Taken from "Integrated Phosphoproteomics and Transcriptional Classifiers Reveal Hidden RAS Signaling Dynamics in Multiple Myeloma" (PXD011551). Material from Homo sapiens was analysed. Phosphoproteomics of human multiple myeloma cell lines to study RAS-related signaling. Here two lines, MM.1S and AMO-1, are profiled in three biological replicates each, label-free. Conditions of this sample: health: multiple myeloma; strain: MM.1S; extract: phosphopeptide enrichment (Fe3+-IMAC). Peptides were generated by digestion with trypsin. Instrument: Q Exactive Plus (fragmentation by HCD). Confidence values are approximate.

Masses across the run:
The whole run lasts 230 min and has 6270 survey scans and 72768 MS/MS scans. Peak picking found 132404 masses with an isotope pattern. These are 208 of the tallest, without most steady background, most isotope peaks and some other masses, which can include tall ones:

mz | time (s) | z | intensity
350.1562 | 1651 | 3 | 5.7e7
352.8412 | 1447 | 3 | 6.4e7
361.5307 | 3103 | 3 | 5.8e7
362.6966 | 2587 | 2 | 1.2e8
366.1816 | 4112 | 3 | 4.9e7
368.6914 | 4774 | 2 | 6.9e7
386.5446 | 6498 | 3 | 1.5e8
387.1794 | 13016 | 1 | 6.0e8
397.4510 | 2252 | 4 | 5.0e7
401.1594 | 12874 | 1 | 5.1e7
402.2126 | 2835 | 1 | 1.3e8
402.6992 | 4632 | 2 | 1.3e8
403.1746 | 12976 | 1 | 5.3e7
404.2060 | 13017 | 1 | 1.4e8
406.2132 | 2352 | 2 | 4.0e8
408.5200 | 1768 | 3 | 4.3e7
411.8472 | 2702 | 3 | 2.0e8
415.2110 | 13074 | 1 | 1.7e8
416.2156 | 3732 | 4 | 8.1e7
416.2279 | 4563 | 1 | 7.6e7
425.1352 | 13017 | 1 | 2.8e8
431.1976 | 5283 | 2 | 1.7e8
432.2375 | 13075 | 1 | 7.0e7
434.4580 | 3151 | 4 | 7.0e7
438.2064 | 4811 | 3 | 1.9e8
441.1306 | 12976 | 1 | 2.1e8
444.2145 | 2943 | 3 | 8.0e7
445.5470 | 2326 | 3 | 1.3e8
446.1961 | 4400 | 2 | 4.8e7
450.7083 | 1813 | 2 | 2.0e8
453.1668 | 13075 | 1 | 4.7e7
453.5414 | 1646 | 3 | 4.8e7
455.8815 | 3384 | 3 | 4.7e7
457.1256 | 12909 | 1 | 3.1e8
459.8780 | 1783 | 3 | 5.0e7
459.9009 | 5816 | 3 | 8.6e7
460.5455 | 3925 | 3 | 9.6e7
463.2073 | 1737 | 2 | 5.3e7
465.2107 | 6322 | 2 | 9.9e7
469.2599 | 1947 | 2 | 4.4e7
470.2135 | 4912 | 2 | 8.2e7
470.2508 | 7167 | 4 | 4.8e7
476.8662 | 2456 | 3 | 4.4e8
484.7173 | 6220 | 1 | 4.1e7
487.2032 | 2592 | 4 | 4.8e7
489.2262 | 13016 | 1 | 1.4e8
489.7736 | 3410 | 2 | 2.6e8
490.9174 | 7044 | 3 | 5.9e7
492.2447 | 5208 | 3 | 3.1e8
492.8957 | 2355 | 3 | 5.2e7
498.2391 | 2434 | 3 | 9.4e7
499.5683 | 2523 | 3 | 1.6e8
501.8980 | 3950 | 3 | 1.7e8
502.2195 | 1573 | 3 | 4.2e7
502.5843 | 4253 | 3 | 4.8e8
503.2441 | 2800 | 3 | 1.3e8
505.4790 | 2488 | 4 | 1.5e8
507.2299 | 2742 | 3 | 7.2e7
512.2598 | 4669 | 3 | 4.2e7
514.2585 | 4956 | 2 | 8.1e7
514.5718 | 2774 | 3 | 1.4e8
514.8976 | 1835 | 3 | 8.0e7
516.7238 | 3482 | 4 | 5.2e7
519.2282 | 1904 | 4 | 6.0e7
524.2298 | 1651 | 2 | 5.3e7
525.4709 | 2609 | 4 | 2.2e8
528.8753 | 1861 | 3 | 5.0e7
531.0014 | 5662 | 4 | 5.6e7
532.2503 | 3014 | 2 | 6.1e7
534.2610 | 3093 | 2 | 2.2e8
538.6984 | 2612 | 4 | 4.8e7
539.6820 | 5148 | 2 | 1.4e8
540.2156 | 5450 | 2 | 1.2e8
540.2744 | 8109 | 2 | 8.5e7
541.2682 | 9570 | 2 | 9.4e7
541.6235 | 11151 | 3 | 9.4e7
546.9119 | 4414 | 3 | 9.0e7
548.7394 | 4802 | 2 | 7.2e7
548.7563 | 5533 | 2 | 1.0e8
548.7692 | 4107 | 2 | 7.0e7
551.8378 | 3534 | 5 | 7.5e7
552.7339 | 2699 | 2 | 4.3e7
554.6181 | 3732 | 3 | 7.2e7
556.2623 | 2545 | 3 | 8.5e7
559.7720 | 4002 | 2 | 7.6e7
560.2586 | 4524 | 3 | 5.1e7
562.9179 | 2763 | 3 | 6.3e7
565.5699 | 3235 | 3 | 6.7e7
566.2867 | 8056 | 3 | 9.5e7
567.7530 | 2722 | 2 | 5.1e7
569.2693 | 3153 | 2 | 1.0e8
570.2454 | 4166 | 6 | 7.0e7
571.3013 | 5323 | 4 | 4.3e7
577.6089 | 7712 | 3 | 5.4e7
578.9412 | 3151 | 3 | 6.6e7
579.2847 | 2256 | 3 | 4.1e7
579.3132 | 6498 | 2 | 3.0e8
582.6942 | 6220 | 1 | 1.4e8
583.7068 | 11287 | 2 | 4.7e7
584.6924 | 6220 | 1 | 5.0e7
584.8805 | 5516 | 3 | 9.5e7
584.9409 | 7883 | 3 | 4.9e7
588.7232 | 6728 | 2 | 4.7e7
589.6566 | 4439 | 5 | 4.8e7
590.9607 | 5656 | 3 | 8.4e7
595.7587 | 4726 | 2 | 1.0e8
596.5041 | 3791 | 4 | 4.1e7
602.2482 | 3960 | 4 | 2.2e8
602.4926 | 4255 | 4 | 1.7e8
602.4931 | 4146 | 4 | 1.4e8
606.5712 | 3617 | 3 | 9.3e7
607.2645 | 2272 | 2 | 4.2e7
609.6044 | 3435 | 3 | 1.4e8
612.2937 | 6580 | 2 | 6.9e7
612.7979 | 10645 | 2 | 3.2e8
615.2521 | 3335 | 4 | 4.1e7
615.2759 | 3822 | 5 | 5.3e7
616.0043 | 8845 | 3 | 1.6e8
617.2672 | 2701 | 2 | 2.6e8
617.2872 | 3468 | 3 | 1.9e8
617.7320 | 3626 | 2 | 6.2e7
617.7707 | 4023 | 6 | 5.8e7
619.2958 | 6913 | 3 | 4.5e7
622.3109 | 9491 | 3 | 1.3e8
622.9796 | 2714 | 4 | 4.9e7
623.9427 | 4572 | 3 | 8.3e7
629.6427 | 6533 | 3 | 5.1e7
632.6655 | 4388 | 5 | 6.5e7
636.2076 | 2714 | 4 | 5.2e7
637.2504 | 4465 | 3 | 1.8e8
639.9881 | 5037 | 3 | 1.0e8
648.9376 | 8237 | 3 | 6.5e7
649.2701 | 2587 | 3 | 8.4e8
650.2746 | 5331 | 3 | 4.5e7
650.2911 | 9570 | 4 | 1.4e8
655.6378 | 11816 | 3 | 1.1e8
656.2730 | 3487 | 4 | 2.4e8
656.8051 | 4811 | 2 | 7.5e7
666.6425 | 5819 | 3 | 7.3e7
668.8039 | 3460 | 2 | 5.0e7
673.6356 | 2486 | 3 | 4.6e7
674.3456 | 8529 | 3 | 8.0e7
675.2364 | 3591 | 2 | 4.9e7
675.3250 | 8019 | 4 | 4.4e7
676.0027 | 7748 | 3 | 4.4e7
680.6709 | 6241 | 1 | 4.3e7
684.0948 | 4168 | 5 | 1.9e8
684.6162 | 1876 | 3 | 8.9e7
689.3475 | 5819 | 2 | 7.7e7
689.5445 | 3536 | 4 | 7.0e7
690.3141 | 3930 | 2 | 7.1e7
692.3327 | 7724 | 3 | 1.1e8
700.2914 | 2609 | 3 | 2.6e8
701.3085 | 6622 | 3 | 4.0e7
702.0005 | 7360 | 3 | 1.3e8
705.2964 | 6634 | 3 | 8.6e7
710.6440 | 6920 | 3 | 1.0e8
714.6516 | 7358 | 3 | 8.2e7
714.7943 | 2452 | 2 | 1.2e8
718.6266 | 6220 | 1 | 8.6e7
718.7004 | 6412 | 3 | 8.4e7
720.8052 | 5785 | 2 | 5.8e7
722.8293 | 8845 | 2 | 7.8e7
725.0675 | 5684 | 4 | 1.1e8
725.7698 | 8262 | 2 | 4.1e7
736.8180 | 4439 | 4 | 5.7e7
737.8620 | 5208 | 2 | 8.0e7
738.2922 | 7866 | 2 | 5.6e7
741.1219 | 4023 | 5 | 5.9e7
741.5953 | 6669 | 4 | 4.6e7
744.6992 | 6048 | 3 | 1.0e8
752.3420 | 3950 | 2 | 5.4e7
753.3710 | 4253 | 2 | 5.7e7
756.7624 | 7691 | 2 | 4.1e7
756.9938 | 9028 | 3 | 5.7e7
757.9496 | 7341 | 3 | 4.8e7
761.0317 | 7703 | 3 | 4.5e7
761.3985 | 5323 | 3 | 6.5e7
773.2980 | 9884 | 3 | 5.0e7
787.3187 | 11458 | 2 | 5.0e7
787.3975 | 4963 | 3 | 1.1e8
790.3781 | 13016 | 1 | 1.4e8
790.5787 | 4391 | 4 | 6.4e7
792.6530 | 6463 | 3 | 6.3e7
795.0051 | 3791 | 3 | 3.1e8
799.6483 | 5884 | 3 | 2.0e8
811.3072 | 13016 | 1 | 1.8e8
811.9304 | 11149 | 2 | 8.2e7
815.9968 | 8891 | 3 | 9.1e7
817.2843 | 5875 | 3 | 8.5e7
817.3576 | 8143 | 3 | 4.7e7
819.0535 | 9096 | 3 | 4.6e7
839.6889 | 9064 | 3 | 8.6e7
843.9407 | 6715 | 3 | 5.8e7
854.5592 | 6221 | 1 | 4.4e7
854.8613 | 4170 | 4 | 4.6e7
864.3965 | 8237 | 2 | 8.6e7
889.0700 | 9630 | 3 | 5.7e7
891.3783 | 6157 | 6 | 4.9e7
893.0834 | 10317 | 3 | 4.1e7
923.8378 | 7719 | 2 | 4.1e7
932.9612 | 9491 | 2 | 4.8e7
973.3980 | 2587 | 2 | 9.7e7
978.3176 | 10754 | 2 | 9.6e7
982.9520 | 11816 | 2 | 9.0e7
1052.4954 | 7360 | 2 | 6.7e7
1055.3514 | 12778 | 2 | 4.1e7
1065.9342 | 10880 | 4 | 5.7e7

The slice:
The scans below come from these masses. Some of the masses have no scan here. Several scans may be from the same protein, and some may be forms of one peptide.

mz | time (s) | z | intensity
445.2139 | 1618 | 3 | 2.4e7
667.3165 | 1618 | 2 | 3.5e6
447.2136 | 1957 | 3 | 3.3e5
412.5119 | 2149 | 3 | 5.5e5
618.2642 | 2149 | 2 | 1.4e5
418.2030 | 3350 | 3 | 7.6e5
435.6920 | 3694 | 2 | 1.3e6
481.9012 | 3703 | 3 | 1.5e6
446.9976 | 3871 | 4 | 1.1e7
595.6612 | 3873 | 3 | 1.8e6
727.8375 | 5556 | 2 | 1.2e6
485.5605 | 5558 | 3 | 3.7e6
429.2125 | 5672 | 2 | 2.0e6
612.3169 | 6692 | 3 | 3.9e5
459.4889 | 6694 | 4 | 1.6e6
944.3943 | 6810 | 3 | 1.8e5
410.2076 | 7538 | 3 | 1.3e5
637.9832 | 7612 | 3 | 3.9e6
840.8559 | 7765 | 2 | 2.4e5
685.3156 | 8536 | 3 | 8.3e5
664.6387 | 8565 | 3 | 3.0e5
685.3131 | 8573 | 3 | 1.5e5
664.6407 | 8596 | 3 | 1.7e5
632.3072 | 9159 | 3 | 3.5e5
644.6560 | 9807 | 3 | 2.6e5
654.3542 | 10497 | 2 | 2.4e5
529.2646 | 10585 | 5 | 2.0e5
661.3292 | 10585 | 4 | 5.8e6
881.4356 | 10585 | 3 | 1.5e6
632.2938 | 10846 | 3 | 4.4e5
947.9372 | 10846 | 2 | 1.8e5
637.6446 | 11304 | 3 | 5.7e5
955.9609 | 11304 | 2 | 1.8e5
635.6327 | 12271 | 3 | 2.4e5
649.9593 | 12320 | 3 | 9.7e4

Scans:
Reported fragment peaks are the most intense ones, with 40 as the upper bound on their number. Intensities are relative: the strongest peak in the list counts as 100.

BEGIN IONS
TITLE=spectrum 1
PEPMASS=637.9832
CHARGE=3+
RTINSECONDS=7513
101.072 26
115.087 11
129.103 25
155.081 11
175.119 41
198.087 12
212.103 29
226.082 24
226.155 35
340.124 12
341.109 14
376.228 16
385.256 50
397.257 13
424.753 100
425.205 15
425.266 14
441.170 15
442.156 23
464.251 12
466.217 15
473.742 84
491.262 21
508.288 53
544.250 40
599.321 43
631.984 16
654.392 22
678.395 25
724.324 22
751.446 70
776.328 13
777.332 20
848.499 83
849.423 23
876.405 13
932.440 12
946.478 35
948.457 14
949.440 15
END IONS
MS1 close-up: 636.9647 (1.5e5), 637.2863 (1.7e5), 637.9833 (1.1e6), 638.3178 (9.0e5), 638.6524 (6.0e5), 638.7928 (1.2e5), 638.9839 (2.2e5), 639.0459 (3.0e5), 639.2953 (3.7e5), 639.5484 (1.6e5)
Peaks accounted for:
175.12	y1
385.26	y3
849.42	y7
946.48	y8
473.74	y8++
654.39	y6-H3PO4
751.45	y7-H3PO4
376.23	y7-H3PO4++
848.50	y8-H3PO4
424.75	y8-H3PO4++
678.40	y13-H3PO4++
226.08	b2-NH3
340.12	b3-H2O
341.11	b3-NH3
441.17	b4-H2O
442.16	b4-NH3
724.32	b7-NH3
948.46	b9-H2O
949.44	b9-NH3
101.07	a1
631.98	p-H2O+++
155.08	internal GP
226.16	internal PK
508.29	internal PKGPQ
Likeliest peptide: QNDTPKGPQPPTVS[+79.9663]PIR
Reliability: very likely

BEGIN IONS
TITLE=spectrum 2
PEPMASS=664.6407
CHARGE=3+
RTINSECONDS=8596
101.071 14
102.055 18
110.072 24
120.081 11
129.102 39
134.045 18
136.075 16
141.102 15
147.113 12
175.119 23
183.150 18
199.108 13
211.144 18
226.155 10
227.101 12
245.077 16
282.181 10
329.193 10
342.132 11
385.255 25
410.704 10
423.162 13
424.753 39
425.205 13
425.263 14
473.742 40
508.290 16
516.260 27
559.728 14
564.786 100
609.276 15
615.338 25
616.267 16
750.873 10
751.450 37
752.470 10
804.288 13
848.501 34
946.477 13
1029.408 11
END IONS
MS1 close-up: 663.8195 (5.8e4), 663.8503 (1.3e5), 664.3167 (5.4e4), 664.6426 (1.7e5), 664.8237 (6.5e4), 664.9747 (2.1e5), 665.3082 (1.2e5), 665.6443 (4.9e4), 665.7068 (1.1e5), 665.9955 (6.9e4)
Relative to scan 1, the neutral mass is about 79.97 Da heavier. Shared peaks include that scan's y1, y3, y8 and y8++.
Peaks accounted for:
175.12	y1
385.26	y3
946.48	y8
473.74	y8++
751.45	y7-H3PO4
848.50	y8-H3PO4
424.75	y8-H3PO4++
804.29	b7-NH3
410.70	b8-H3PO4++
1029.41	b9-NH3
101.07	a1
508.29	internal PKGPQ
Likeliest peptide: QNDT[+79.9663]PKGPQPPTVS[+79.9663]PIR
Reliability: very likely
Close rivals: QNDT[+79.9663]PKGPQPPT[+79.9663]VSPIR [long shot]
Positional isomers that this scan does not fully resolve.

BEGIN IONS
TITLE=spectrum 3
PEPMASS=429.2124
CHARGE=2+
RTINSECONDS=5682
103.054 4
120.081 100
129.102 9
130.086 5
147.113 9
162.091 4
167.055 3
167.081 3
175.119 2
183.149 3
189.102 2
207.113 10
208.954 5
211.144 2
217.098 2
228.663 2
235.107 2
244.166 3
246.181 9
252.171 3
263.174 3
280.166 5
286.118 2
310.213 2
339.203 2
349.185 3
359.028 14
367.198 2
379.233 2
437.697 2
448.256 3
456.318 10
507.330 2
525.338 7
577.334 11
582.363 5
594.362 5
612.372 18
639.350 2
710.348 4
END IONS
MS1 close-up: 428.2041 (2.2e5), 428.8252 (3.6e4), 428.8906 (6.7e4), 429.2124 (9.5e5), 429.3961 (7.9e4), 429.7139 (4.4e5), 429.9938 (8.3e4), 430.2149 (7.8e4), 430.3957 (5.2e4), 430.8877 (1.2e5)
Peaks accounted for:
147.11	y1
246.18	y2
456.32	y4
228.66	y4++
710.35	y6
235.11	b2
129.10	y1-H2O
130.09	y1-NH3
525.34	y5-H3PO4
263.17	y5-H3PO4++
612.37	y6-H3PO4
217.10	b2-H2O
207.11	a2
183.15	internal PI-CO
211.14	internal PI
310.21	internal PIV
120.08	imm. F
Likeliest peptide: FSS[+79.9663]PIVK
Reliability: near certain

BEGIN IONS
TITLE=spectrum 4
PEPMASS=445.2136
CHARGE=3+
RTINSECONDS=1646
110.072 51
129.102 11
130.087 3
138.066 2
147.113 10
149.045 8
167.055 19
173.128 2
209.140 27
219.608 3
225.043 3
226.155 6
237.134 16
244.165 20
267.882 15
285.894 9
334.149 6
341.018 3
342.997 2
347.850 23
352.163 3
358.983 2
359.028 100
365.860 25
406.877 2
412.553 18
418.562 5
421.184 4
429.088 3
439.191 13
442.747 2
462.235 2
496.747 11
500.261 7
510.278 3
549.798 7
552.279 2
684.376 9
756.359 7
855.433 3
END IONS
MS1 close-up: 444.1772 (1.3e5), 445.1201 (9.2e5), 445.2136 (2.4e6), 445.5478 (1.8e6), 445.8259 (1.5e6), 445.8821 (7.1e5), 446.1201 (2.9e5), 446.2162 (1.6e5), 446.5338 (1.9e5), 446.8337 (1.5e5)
Peaks accounted for:
147.11	y1
244.17	y2
237.13	b2
352.16	b3
439.19	b4
552.28	b5
462.24	b8++
129.10	y1-H2O
130.09	y1-NH3
226.16	y2-H2O
684.38	y6-H3PO4
442.75	y8-H3PO4++
500.26	y9-H3PO4++
549.80	y10-H3PO4++
334.15	b3-H2O
421.18	b4-H2O
496.75	b9-H3PO4++
209.14	a2
412.55	p-H3PO4+++
110.07	imm. H
Likeliest peptide: HVDSLSQRS[+79.9663]PK
Reliability: very likely

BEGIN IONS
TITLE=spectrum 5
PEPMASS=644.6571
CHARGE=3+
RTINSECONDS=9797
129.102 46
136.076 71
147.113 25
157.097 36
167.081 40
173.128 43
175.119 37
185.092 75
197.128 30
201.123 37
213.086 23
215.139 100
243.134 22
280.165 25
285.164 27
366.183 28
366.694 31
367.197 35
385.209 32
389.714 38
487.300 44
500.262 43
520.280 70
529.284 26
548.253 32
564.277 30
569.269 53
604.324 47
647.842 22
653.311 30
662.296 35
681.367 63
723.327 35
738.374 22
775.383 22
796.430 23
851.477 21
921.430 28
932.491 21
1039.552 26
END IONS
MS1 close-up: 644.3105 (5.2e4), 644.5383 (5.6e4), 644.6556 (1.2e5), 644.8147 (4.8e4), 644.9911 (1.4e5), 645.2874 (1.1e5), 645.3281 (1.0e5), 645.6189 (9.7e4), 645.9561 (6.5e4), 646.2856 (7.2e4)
Peaks accounted for:
175.12	y1
487.30	y4
569.27	y10++
653.31	y12++
243.13	b2
1039.55	y10-H3PO4
520.28	y10-H3PO4++
604.32	y12-H3PO4++
647.84	y13-H3PO4++
796.43	y16-H3PO4++
215.14	a2
385.21	internal PSLS
Likeliest peptide: ELPSLSPAPDTGLS[+79.9663]PSKR
Reliability: likely
Close rivals: ELPSLSPAPDT[+79.9663]GLSPSKR [long shot]
Positional isomers that this scan does not fully resolve.

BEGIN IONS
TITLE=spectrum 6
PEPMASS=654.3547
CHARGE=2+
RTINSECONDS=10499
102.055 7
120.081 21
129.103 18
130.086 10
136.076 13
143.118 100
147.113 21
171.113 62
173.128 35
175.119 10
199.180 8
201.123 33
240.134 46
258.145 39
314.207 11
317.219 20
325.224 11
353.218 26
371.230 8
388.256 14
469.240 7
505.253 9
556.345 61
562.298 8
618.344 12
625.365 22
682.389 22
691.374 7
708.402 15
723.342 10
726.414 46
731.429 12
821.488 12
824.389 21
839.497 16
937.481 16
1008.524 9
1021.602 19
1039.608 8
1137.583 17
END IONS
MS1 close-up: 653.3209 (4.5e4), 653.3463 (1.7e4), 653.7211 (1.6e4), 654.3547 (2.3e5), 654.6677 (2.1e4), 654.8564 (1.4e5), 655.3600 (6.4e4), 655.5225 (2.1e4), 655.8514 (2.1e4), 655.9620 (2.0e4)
Peaks accounted for:
147.11	y1
317.22	y3
388.26	y4
556.35	y6
723.34	y7
824.39	y8
937.48	y9
469.24	y9++
1137.58	y11
171.11	b2
258.15	b3
371.23	b4
129.10	y1-H2O
130.09	y1-NH3
625.37	y7-H3PO4
726.41	y8-H3PO4
839.50	y9-H3PO4
1039.61	y11-H3PO4
240.13	b3-H2O
353.22	b4-H2O
143.12	a2
173.13	internal SL-CO
201.12	internal SL
314.21	internal SLL
Likeliest peptide: AVSLLTS[+79.9663]PAAGIK
Reliability: near certain

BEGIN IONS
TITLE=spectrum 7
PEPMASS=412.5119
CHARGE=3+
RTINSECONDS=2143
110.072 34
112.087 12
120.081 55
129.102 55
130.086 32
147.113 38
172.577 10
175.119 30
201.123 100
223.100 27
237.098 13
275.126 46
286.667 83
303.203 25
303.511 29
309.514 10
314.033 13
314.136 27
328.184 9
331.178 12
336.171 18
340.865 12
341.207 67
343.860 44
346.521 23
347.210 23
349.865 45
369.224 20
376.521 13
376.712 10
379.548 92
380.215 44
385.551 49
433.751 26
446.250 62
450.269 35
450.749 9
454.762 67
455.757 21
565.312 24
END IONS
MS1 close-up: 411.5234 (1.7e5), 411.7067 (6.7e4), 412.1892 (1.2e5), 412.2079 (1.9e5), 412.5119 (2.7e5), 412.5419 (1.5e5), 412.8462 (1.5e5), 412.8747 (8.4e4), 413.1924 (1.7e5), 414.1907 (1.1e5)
Peaks accounted for:
147.11	y1
303.20	y3
450.27	y4
275.13	b2
129.10	y1-H2O
130.09	y1-NH3
172.58	b3-H3PO4++
237.10	b4-H3PO4++
110.07	imm. H
120.08	imm. F
Likeliest peptide: HHS[+79.9663]ETNFGVK
Reliability: very likely
Close rivals: HHSET[+79.9663]NFGVK [long shot]
Positional isomers that this scan does not fully resolve.

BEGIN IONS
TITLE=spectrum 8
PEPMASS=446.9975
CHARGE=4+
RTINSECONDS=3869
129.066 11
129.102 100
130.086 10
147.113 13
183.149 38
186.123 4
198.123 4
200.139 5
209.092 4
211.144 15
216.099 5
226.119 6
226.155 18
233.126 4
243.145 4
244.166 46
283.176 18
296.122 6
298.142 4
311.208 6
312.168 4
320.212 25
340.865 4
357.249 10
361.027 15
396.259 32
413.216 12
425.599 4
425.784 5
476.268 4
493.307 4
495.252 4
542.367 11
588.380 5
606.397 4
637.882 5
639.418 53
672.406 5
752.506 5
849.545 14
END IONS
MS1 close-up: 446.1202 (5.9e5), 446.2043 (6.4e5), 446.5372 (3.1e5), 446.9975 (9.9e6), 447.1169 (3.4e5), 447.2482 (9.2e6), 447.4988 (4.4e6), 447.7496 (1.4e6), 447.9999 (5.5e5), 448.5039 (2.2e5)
Peaks accounted for:
147.11	y1
244.17	y2
357.25	y3
542.37	y5
639.42	y6
320.21	y6++
752.51	y7
849.55	y8
425.60	y12+++
216.10	b2
129.10	y1-H2O
130.09	y1-NH3
226.16	y2-H2O
672.41	y13-H3PO4++
413.22	b4-H3PO4
283.18	internal PGK
298.14	internal PEA
396.26	internal LPGK
606.40	internal PLPGKL
Likeliest peptide: TNKS[+79.9663]PEAKPLPGKLPK
Reliability: near certain

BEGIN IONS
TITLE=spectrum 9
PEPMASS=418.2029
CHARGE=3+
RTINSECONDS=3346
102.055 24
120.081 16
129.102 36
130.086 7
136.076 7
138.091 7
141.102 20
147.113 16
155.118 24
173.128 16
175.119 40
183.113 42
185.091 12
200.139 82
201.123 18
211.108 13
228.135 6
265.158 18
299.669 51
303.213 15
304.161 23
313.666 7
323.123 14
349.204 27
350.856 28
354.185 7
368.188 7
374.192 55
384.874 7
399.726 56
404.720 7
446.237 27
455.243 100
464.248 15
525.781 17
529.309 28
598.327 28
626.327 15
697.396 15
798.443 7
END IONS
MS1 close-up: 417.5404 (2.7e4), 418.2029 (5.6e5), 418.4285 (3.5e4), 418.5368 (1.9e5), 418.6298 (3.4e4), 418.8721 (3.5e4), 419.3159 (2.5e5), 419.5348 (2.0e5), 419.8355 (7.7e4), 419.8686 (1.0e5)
Peaks accounted for:
147.11	y1
303.21	y2
529.31	y4
265.16	y4++
228.14	b2
129.10	y1-H2O
130.09	y1-NH3
598.33	y5-H3PO4
299.67	y5-H3PO4++
697.40	y6-H3PO4
349.20	y6-H3PO4++
798.44	y7-H3PO4
399.73	y7-H3PO4++
464.25	y8-H3PO4++
211.11	b2-NH3
200.14	a2
173.13	internal TV-CO
183.11	internal TV-H2O
201.12	internal TV
102.06	imm. E
Likeliest peptide: NLETVS[+79.9663]PERK
Reliability: near certain

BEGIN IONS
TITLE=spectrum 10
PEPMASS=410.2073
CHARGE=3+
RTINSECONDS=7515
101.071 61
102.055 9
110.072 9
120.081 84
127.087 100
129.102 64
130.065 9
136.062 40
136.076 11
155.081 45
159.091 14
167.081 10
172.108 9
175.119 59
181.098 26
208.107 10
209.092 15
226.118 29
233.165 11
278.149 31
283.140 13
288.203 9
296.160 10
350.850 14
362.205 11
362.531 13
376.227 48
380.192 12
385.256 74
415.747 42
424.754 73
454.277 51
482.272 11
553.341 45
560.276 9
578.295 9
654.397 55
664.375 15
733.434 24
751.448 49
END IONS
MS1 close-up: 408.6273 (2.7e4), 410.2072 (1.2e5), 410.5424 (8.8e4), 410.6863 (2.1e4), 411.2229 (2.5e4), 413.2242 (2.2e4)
Peaks accounted for:
175.12	y1
288.20	y2
385.26	y3
155.08	b2
283.14	b3
380.19	b4
578.30	b6
454.28	y4-H3PO4
553.34	y5-H3PO4
654.40	y6-H3PO4
751.45	y7-H3PO4
376.23	y7-H3PO4++
424.75	y8-H3PO4++
127.09	a2
226.12	internal PQ
278.15	internal PPT-H2O
296.16	internal PPT
101.07	imm. Q
Likeliest peptide: GPQPPTVS[+79.9663]PIR
Reliability: near certain

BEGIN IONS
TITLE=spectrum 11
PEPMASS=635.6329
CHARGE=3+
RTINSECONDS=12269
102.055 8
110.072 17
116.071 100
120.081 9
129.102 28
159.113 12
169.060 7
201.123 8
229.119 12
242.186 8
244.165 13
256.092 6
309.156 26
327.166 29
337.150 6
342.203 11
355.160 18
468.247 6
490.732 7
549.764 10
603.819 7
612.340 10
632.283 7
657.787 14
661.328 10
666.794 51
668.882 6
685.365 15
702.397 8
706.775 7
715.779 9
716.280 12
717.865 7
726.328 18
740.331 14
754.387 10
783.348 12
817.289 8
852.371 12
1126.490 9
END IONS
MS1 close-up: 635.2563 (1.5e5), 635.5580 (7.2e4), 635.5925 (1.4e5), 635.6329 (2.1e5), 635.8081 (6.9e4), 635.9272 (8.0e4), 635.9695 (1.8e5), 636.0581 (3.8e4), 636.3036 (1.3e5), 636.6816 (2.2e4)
Peaks accounted for:
244.17	y2
783.35	y7
129.10	y1-H2O
685.37	y7-H3PO4
852.37	y8-H3PO4
490.73	y9-H3PO4++
603.82	y11-H3PO4++
661.33	y12-H3PO4++
717.87	y13-H3PO4++
169.06	b2-H2O
256.09	b3-H2O
355.16	b4-H2O
468.25	b5-H2O
102.06	a1
342.20	internal LDI
120.08	imm. F
Likeliest peptide: EGSVLDILKS[+79.9663]PGFAS[+79.9663]PK
Reliability: very likely

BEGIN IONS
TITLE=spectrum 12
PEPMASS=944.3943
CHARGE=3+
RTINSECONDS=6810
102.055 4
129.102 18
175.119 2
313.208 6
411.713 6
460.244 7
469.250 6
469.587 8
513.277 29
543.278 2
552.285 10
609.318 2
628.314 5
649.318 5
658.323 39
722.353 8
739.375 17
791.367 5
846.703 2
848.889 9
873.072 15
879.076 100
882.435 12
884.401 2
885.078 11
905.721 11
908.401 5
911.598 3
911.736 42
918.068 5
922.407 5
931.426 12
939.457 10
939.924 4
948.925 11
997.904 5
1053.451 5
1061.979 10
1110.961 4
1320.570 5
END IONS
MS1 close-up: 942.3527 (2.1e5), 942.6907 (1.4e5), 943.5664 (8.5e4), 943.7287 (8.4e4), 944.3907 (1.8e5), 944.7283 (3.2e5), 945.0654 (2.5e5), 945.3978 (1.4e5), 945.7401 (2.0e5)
Peaks accounted for:
175.12	y1
513.28	y5
739.38	y7
939.46	y9
313.21	b2
628.31	b5
411.71	b7++
460.24	b8++
552.29	b10++
658.32	b12++
722.35	b14++
1053.45	y21-H3PO4++
543.28	b10-H2O++
649.32	b12-H2O++
997.90	b19-H3PO4++
1110.96	b21-H3PO4++
911.74	p-H3PO4+++
102.06	imm. E
Likeliest peptide: RREEGPPPPSPDGAS[+79.9663]S[+79.9663]DAEPEPPSGR
Reliability: likely
Close rivals: RREEGPPPPS[+79.9663]PDGASS[+79.9663]DAEPEPPSGR [long shot]; RREEGPPPPS[+79.9663]PDGAS[+79.9663]SDAEPEPPSGR [long shot]
Positional isomers that this scan does not fully resolve.

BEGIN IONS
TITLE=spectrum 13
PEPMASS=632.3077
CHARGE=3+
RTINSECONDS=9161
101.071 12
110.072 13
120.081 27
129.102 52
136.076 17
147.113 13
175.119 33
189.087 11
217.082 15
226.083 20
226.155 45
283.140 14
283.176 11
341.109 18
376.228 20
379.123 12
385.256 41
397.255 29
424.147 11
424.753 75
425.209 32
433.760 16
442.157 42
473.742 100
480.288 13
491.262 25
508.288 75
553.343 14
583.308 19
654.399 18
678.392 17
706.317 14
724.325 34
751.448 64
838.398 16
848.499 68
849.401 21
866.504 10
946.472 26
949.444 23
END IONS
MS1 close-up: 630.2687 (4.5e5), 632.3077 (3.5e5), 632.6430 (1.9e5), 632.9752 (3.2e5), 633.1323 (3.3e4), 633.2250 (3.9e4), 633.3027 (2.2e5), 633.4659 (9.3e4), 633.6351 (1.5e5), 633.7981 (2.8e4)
Compared with scan 1, this peptide measures about 17.03 Da lighter. Shared peaks include that scan's y1, y3, y8 and y8++.
Peaks accounted for:
175.12	y1
385.26	y3
946.47	y8
473.74	y8++
226.08	b2
341.11	b3
442.16	b4
724.33	b7
949.44	b9
553.34	y5-H3PO4
654.40	y6-H3PO4
751.45	y7-H3PO4
376.23	y7-H3PO4++
848.50	y8-H3PO4
424.75	y8-H3PO4++
678.39	y13-H3PO4++
424.15	b4-H2O
706.32	b7-H2O
189.09	internal DT-CO
217.08	internal DT
226.16	internal PK
283.14	internal GPQ
283.18	internal PKG
508.29	internal PKGPQ
101.07	imm. Q
Likeliest peptide: [-17.0265]-QNDTPKGPQPPTVS[+79.9663]PIR
Reliability: near certain

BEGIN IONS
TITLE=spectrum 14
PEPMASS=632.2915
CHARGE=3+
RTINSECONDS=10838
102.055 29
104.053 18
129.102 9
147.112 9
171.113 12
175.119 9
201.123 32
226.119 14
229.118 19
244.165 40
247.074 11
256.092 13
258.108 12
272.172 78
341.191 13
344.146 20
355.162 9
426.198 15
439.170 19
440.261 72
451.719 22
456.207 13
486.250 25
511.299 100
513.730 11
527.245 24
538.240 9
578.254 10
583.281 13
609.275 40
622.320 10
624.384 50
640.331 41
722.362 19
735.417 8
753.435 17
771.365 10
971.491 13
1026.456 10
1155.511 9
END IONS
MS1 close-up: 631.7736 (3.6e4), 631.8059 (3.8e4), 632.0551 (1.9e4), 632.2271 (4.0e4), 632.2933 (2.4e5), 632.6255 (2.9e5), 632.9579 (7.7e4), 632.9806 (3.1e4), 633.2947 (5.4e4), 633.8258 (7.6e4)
Peaks accounted for:
175.12	y1
272.17	y2
439.17	y3
538.24	y4
609.28	y5
722.36	y6
456.21	b4
527.25	b5
640.33	b6
771.37	b7
341.19	y3-H3PO4
440.26	y4-H3PO4
511.30	y5-H3PO4
624.38	y6-H3PO4
622.32	b6-H2O
1026.46	b10-H2O
1155.51	b11-H2O
171.11	a2
226.12	internal PQ
247.07	internal MD
258.11	internal QE
355.16	internal PQE
426.20	internal PQEA
102.06	imm. E
104.05	imm. M
Likeliest peptide: TPQEAIMDGTEIAVS[+79.9663]PR
Reliability: near certain

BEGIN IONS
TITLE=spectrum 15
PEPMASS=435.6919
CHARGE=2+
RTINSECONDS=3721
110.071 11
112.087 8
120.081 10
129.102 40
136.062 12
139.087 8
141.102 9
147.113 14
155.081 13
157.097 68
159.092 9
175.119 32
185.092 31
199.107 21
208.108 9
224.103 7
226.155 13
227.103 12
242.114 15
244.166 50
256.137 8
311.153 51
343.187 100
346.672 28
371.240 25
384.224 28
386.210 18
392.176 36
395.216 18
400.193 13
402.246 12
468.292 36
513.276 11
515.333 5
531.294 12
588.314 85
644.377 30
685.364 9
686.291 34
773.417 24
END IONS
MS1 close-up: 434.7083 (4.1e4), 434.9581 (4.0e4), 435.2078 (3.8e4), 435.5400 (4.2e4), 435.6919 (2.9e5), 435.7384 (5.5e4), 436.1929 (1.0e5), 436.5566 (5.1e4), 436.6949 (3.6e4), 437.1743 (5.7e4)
Peaks accounted for:
147.11	y1
244.17	y2
686.29	y6
392.18	y7++
185.09	b2
242.11	b3
129.10	y1-H2O
226.16	y2-H2O
384.22	y4-H3PO4
531.29	y5-H3PO4
588.31	y6-H3PO4
685.36	y7-H3PO4
343.19	y7-H3PO4++
224.10	b3-H2O
157.10	a2
155.08	internal PG
120.08	imm. F
Likeliest peptide: SPGFAS[+79.9663]PK
Reliability: near certain

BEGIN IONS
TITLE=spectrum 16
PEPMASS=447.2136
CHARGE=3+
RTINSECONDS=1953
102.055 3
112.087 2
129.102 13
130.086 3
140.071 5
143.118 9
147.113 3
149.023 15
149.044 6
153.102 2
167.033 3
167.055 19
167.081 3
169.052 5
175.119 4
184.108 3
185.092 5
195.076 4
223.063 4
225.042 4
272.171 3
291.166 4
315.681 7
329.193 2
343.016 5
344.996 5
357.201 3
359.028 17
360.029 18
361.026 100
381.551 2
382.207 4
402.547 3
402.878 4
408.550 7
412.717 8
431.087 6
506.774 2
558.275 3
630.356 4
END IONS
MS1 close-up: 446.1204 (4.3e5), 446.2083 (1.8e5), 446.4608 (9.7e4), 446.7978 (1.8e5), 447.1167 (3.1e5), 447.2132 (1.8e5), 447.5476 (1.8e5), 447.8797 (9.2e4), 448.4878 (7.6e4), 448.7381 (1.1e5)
Peaks accounted for:
147.11	y1
291.17	y3
630.36	y6
315.68	y6++
129.10	y1-H2O
130.09	y1-NH3
357.20	y7-H3PO4++
506.77	y10-H3PO4++
382.21	b4-H2O
102.06	imm. E
Likeliest peptide: QTGIET[+79.9663]PNKSGK
Reliability: very likely

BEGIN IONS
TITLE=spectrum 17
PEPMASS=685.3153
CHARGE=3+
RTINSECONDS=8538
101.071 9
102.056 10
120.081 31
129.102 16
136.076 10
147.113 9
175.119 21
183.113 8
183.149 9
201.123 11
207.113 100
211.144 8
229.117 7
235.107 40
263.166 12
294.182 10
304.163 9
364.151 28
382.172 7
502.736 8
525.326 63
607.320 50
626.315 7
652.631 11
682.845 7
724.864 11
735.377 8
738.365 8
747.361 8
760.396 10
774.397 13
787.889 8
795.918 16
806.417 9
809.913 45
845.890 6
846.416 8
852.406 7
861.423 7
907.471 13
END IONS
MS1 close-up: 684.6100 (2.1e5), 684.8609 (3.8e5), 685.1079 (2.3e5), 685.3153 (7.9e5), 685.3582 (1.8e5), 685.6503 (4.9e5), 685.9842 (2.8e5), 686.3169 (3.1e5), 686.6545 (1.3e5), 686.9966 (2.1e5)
Peaks accounted for:
175.12	y1
525.33	y4
263.17	y4++
845.89	y14++
235.11	b2
364.15	b3
907.47	y8-NH3
682.85	y12-H3PO4++
861.42	y15-H3PO4++
207.11	a2
201.12	internal EV-CO
229.12	internal EV
102.06	imm. E
120.08	imm. F
Likeliest peptide: SFEVEEVET[+79.9663]PNSTPPRR
Reliability: long shot
Close rivals: SFEVEEVETPNST[+79.9663]PPRR [long shot]; SFEVEEVETPNS[+79.9663]TPPRR [long shot]
Positional isomers that this scan does not fully resolve.

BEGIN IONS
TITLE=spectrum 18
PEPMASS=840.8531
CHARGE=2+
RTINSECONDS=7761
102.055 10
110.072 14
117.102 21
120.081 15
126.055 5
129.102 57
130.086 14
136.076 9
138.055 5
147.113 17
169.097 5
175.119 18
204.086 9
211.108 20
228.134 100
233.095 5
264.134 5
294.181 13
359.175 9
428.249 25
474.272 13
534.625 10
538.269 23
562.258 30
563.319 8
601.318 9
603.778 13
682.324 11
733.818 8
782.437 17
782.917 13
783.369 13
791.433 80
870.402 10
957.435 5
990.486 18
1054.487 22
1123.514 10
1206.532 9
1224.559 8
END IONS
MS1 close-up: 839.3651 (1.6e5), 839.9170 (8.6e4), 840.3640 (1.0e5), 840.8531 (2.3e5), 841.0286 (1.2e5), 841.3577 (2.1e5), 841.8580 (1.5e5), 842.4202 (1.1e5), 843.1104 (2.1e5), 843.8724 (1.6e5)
Peaks accounted for:
147.11	y1
294.18	y2
538.27	y4
682.32	y6
783.37	y7
870.40	y8
957.44	y9
1054.49	y10
228.13	b2
359.18	b3
129.10	y1-H2O
130.09	y1-NH3
474.27	y4-CH4SO
990.49	y10-CH4SO
1123.51	y11-H3PO4
562.26	y11-H3PO4++
1224.56	y12-H3PO4
211.11	b2-NH3
233.10	internal MT
120.08	imm. F
Likeliest peptide: VQMTS[+79.9663]PSSTGSPM[+15.9949]FK
Reliability: near certain

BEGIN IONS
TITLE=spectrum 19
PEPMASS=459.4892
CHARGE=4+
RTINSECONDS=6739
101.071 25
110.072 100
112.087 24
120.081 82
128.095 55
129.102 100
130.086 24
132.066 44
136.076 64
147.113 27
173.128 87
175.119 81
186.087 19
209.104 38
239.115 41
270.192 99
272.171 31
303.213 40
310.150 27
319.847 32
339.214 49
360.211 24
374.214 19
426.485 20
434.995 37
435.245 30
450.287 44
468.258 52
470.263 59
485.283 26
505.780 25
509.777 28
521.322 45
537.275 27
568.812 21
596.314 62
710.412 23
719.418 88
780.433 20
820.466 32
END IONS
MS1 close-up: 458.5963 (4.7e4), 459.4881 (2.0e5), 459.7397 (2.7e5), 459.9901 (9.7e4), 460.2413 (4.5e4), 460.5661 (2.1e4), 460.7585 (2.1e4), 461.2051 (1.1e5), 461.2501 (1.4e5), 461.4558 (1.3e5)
Peaks accounted for:
175.12	y1
303.21	y2
450.29	y3
521.32	y4
719.42	y6
360.21	y6++
820.47	y7
319.85	y8+++
270.19	b2
470.26	y8-H2O++
505.78	y9-H2O++
339.21	b3-H3PO4
468.26	b4-H3PO4
596.31	b5-H3PO4
780.43	b7-H3PO4
509.78	b9-H3PO4++
435.00	p-H3PO4++++
209.10	internal AH
239.12	internal HT
310.15	internal AHT
101.07	imm. Q
110.07	imm. H
112.09	imm. R-NH3
120.08	imm. F
435.25	p-H3PO4++++ M+1
Likeliest peptide: RLS[+79.9663]EQLAHTPTAFKR
Reliability: near certain

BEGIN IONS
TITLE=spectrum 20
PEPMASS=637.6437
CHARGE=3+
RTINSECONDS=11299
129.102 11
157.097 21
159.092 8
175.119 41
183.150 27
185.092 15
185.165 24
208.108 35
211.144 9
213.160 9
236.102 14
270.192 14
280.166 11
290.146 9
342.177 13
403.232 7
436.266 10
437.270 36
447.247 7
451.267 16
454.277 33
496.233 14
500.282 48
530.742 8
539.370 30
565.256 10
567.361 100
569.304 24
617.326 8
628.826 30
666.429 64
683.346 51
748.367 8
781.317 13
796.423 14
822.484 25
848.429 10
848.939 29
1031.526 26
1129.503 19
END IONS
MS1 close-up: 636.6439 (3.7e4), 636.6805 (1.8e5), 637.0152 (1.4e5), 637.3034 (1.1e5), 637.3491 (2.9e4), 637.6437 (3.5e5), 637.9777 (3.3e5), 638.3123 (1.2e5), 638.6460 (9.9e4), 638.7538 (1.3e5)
Peaks accounted for:
175.12	y1
290.15	y2
403.23	y3
500.28	y4
781.32	y6
496.23	y8++
270.19	b2
454.28	b4
567.36	b5
666.43	b6
569.30	y5-H3PO4
683.35	y6-H3PO4
342.18	y6-H3PO4++
447.25	y8-H3PO4++
530.74	y9-H3PO4++
436.27	b4-H2O
822.48	b8-H3PO4
539.37	a5
157.10	internal PS-CO
183.15	internal IP-CO
185.09	internal PS
185.17	internal IV-CO
211.14	internal IP
213.16	internal IV
Likeliest peptide: RIPSIVSS[+79.9663]PLNS[+79.9663]PLDR
Reliability: very likely
Close rivals: RIPSIVS[+79.9663]SPLNS[+79.9663]PLDR [long shot]
Positional isomers that this scan does not fully resolve.

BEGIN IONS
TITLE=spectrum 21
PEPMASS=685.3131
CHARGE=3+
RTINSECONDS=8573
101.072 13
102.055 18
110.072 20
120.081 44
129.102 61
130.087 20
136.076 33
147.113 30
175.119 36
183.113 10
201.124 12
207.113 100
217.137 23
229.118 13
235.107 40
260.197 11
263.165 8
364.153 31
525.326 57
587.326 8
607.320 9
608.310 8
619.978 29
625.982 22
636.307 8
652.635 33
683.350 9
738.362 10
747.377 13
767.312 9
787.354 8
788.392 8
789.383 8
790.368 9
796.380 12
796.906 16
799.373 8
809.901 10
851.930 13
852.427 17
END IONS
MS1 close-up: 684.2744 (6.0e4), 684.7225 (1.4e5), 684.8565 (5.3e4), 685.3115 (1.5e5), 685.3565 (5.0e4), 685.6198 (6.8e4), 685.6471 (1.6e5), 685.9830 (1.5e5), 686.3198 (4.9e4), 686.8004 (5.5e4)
Peaks accounted for:
175.12	y1
525.33	y4
263.17	y4++
235.11	b2
364.15	b3
747.38	y13-H3PO4++
787.35	y13-H2O++
796.91	y14-H3PO4++
207.11	a2
201.12	internal EV-CO
229.12	internal EV
102.06	imm. E
120.08	imm. F
Likeliest peptide: SFEVEEVETPNST[+79.9663]PPRR
Reliability: long shot
Close rivals: SFEVEEVET[+79.9663]PNSTPPRR [long shot]; SFEVEEVETPNS[+79.9663]TPPRR [long shot]
Positional isomers that this scan does not fully resolve.

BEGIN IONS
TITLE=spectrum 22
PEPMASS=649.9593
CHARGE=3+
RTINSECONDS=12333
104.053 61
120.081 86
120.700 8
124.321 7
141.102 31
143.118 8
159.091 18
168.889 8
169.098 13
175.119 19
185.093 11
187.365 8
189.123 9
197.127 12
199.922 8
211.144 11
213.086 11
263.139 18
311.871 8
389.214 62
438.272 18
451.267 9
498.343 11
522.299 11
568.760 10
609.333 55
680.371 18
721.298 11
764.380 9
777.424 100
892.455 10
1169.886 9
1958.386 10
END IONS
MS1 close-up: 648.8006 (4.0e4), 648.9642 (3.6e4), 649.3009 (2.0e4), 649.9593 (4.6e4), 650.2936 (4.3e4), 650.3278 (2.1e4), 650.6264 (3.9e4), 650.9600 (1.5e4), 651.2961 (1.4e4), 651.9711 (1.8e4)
Peaks accounted for:
175.12	y1
451.27	y3
522.30	y4
609.33	y5
680.37	y6
777.42	y7
389.21	y7++
892.46	y8
211.14	b2
141.10	internal PA-CO
169.10	internal PA
185.09	internal PS
213.09	internal PD
104.05	imm. M
120.08	imm. F
Likeliest peptide: IPST[+79.9663]PDSFMDPASALYR
Reliability: toss-up
Close rivals: IPSTPDS[+79.9663]FMDPASALYR [long shot]; IPS[+79.9663]TPDSFMDPASALYR [long shot]
Positional isomers that this scan does not fully resolve.

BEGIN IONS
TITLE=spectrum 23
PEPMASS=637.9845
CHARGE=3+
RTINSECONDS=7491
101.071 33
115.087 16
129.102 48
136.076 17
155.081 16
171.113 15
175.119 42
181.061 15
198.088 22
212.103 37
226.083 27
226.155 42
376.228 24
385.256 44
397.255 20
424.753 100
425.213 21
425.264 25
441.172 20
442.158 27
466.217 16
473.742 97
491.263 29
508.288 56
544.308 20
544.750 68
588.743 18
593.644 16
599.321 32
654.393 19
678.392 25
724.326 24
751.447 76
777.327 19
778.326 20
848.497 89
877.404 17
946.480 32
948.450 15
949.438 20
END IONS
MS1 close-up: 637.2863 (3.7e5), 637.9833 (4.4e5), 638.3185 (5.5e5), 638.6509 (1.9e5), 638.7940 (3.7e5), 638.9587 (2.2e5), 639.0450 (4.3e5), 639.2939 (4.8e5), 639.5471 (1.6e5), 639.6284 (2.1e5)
Same precursor as scan 1 and at about the same time. Recurring here: scan 1's y1, y3, y8 and y8++.
Peaks accounted for:
175.12	y1
385.26	y3
425.21	y7++
946.48	y8
473.74	y8++
654.39	y6-H3PO4
751.45	y7-H3PO4
376.23	y7-H3PO4++
848.50	y8-H3PO4
424.75	y8-H3PO4++
678.39	y13-H3PO4++
226.08	b2-NH3
441.17	b4-H2O
442.16	b4-NH3
724.33	b7-NH3
948.45	b9-H2O
949.44	b9-NH3
101.07	a1
155.08	internal GP
226.16	internal PK
508.29	internal PKGPQ
Likeliest peptide: QNDTPKGPQPPTVS[+79.9663]PIR
Reliability: very likely

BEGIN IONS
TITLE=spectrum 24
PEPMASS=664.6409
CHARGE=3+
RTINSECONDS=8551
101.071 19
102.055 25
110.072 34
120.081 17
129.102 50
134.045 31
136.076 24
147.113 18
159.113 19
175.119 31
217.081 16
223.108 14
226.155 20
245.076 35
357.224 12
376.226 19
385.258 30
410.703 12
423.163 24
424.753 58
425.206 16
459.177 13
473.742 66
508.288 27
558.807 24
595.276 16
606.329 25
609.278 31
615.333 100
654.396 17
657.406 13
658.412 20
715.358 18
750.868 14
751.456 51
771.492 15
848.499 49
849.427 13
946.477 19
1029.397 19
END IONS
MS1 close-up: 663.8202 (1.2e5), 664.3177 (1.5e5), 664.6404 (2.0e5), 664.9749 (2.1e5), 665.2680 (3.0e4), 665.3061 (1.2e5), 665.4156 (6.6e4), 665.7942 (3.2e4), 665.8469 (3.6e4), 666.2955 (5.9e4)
The same precursor as scan 2. The peaks in common include that scan's y1, y3, y8 and y8++.
Peaks accounted for:
175.12	y1
385.26	y3
849.43	y7
946.48	y8
473.74	y8++
654.40	y6-H3PO4
376.23	y7-H3PO4++
848.50	y8-H3PO4
424.75	y8-H3PO4++
410.70	b8-H3PO4++
1029.40	b9-NH3
101.07	a1
508.29	internal PKGPQ
Likeliest peptide: QNDT[+79.9663]PKGPQPPTVS[+79.9663]PIR
Reliability: very likely
Close rivals: QNDT[+79.9663]PKGPQPPT[+79.9663]VSPIR [long shot]
Positional isomers that this scan does not fully resolve.

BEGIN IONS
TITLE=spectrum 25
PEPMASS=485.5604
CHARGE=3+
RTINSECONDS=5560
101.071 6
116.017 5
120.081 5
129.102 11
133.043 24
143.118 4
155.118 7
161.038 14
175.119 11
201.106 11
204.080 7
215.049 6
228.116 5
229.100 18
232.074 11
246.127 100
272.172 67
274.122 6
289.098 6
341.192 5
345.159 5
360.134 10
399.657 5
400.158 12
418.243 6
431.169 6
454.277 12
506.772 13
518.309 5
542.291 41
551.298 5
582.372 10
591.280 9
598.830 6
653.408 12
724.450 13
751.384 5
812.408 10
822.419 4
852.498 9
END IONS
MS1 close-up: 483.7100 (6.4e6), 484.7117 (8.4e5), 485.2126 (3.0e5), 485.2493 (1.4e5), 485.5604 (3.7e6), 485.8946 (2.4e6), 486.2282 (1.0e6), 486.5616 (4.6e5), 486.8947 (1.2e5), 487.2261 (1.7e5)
Peaks accounted for:
175.12	y1
272.17	y2
751.38	y6
822.42	y7
591.28	y10++
274.12	b2
345.16	b3
341.19	y3-H3PO4
454.28	y4-H3PO4
582.37	y5-H3PO4
653.41	y6-H3PO4
724.45	y7-H3PO4
852.50	y8-H3PO4
506.77	y9-H3PO4++
542.29	y10-H3PO4++
598.83	y11-H3PO4++
133.04	a1
246.13	a2
204.08	internal AC[+57.0215]-CO
232.07	internal AC[+57.0215]
289.10	internal C[+57.0215]Q
360.13	internal AC[+57.0215]Q
431.17	internal AC[+57.0215]QA
101.07	imm. Q
Likeliest peptide: C[+57.0215]IAC[+57.0215]QAAKLS[+79.9663]PR
Reliability: near certain

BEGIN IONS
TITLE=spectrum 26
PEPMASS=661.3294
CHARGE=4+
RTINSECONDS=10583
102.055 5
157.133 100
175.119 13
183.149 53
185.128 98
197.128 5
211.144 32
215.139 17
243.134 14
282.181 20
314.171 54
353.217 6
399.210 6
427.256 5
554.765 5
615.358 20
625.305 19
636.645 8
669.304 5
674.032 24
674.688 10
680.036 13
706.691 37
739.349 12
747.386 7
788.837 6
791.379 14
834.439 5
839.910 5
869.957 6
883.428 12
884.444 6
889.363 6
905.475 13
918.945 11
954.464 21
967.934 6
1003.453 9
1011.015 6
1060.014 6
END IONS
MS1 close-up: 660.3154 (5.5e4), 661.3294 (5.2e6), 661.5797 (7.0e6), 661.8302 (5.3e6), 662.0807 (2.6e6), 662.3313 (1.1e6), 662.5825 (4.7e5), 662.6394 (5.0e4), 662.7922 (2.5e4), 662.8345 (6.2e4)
Peaks accounted for:
175.12	y1
399.21	y3
625.31	y5
889.36	y7
788.84	y12++
967.93	y16++
1003.45	y17++
669.30	y17+++
739.35	y19+++
185.13	b2
314.17	b3
427.26	b4
791.38	y7-H3PO4
839.91	y14-H3PO4++
883.43	y15-H3PO4++
918.95	y16-H3PO4++
954.46	y17-H3PO4++
1011.02	y18-H3PO4++
157.13	a2
183.15	internal LP-CO
211.14	internal LP
215.14	internal LE-CO
243.13	internal LE
282.18	internal PLA
353.22	internal PLAA
102.06	imm. E
Likeliest peptide: ALELPLAASSIPRPRT[+79.9663]PS[+79.9663]PESHR
Reliability: very likely
Close rivals: ALELPLAASS[+79.9663]IPRPRTPS[+79.9663]PESHR [long shot]
Positional isomers that this scan does not fully resolve.

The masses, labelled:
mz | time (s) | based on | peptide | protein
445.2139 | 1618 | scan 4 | HVDSLSQRS[+79.9663]PK | SEPTIN9
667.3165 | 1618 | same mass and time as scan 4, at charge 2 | HVDSLSQRS[+79.9663]PK | SEPTIN9
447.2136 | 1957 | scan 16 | QTGIET[+79.9663]PNKSGK | NUP153
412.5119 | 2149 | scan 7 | HHS[+79.9663]ETNFGVK (site uncertain) | NHSL2
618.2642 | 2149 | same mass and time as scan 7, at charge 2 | HHS[+79.9663]ETNFGVK (site uncertain) | NHSL2
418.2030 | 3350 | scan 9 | NLETVS[+79.9663]PERK | MDM1
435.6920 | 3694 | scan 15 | SPGFAS[+79.9663]PK | NUP153
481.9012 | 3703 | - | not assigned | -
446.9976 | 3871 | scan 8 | TNKS[+79.9663]PEAKPLPGKLPK | NOP2
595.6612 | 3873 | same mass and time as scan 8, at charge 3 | TNKS[+79.9663]PEAKPLPGKLPK | NOP2
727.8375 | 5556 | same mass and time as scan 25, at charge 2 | C[+57.0215]IAC[+57.0215]QAAKLS[+79.9663]PR | NUP153
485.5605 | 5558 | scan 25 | C[+57.0215]IAC[+57.0215]QAAKLS[+79.9663]PR | NUP153
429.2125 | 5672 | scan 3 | FSS[+79.9663]PIVK | NUP153
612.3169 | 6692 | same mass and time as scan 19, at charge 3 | RLS[+79.9663]EQLAHTPTAFKR | PI4KB
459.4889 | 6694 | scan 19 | RLS[+79.9663]EQLAHTPTAFKR | PI4KB
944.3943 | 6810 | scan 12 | RREEGPPPPSPDGAS[+79.9663]S[+79.9663]DAEPEPPSGR (site uncertain) | SMC4
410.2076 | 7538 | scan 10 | GPQPPTVS[+79.9663]PIR | NOP2
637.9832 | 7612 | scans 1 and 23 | QNDTPKGPQPPTVS[+79.9663]PIR | NOP2
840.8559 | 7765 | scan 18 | VQMTS[+79.9663]PSSTGSPM[+15.9949]FK | NUP153
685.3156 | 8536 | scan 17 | SFEVEEVET[+79.9663]PNSTPPRR (site uncertain) | SEPTIN9
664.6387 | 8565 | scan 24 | QNDT[+79.9663]PKGPQPPTVS[+79.9663]PIR (site uncertain) | NOP2
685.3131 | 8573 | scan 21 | SFEVEEVETPNST[+79.9663]PPRR (site uncertain) | SEPTIN9
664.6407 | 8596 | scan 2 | QNDT[+79.9663]PKGPQPPTVS[+79.9663]PIR (site uncertain) | NOP2
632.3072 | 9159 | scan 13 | [-17.0265]-QNDTPKGPQPPTVS[+79.9663]PIR | NOP2
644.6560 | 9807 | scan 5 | ELPSLSPAPDTGLS[+79.9663]PSKR (site uncertain) | PI4KB
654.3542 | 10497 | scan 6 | AVSLLTS[+79.9663]PAAGIK | MDM1
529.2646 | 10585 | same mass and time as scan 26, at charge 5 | ALELPLAASSIPRPRT[+79.9663]PS[+79.9663]PESHR (site uncertain) | MAP1S
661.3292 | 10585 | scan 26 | ALELPLAASSIPRPRT[+79.9663]PS[+79.9663]PESHR (site uncertain) | MAP1S
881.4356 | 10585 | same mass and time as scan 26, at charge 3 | ALELPLAASSIPRPRT[+79.9663]PS[+79.9663]PESHR (site uncertain) | MAP1S
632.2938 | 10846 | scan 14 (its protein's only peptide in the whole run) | TPQEAIMDGTEIAVS[+79.9663]PR | RING1 (rests on one peptide)
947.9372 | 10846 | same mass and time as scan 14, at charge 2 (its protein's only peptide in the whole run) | TPQEAIMDGTEIAVS[+79.9663]PR | RING1 (rests on one peptide)
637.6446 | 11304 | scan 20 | RIPSIVSS[+79.9663]PLNS[+79.9663]PLDR (site uncertain) | NUP153
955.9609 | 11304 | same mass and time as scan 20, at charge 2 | RIPSIVSS[+79.9663]PLNS[+79.9663]PLDR (site uncertain) | NUP153
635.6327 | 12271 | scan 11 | EGSVLDILKS[+79.9663]PGFAS[+79.9663]PK | NUP153
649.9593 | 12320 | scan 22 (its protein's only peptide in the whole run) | IPST[+79.9663]PDSFMDPASALYR (site uncertain) | PSMB4 (rests on one peptide)

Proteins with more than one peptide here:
- Scans 1, 2, 8, 10, 13, 23 and 24: 3 peptides of 28S rRNA (cytosine(4447)-C(5))-methyltransferase (NOP2, P46087). These scans cover residues 64-79 and 773-789 of its 812 residues.
- Scans 3, 11, 15, 16, 18, 20 and 25: 7 peptides of Nuclear pore complex protein Nup153 (NUP153, P49790). These scans cover residues 327-342, 512-533, 605-621, 678-689 and 694-705 of its 1475 residues.
- Scans 4, 17 and 21: 2 peptides of Septin-9 (SEPTIN9, Q9UHD8). These scans cover residues 30-46 and 77-87 of its 586 residues.
- Scans 5 and 19: 2 peptides of Phosphatidylinositol 4-kinase beta (PI4KB, Q9UBF8). These scans cover residues 253-270 and 509-523 of its 816 residues.
- Scans 6 and 9: 2 peptides of Nuclear protein MDM1 (MDM1, Q8TC05). These scans cover residues 258-267 and 578-590 of its 714 residues.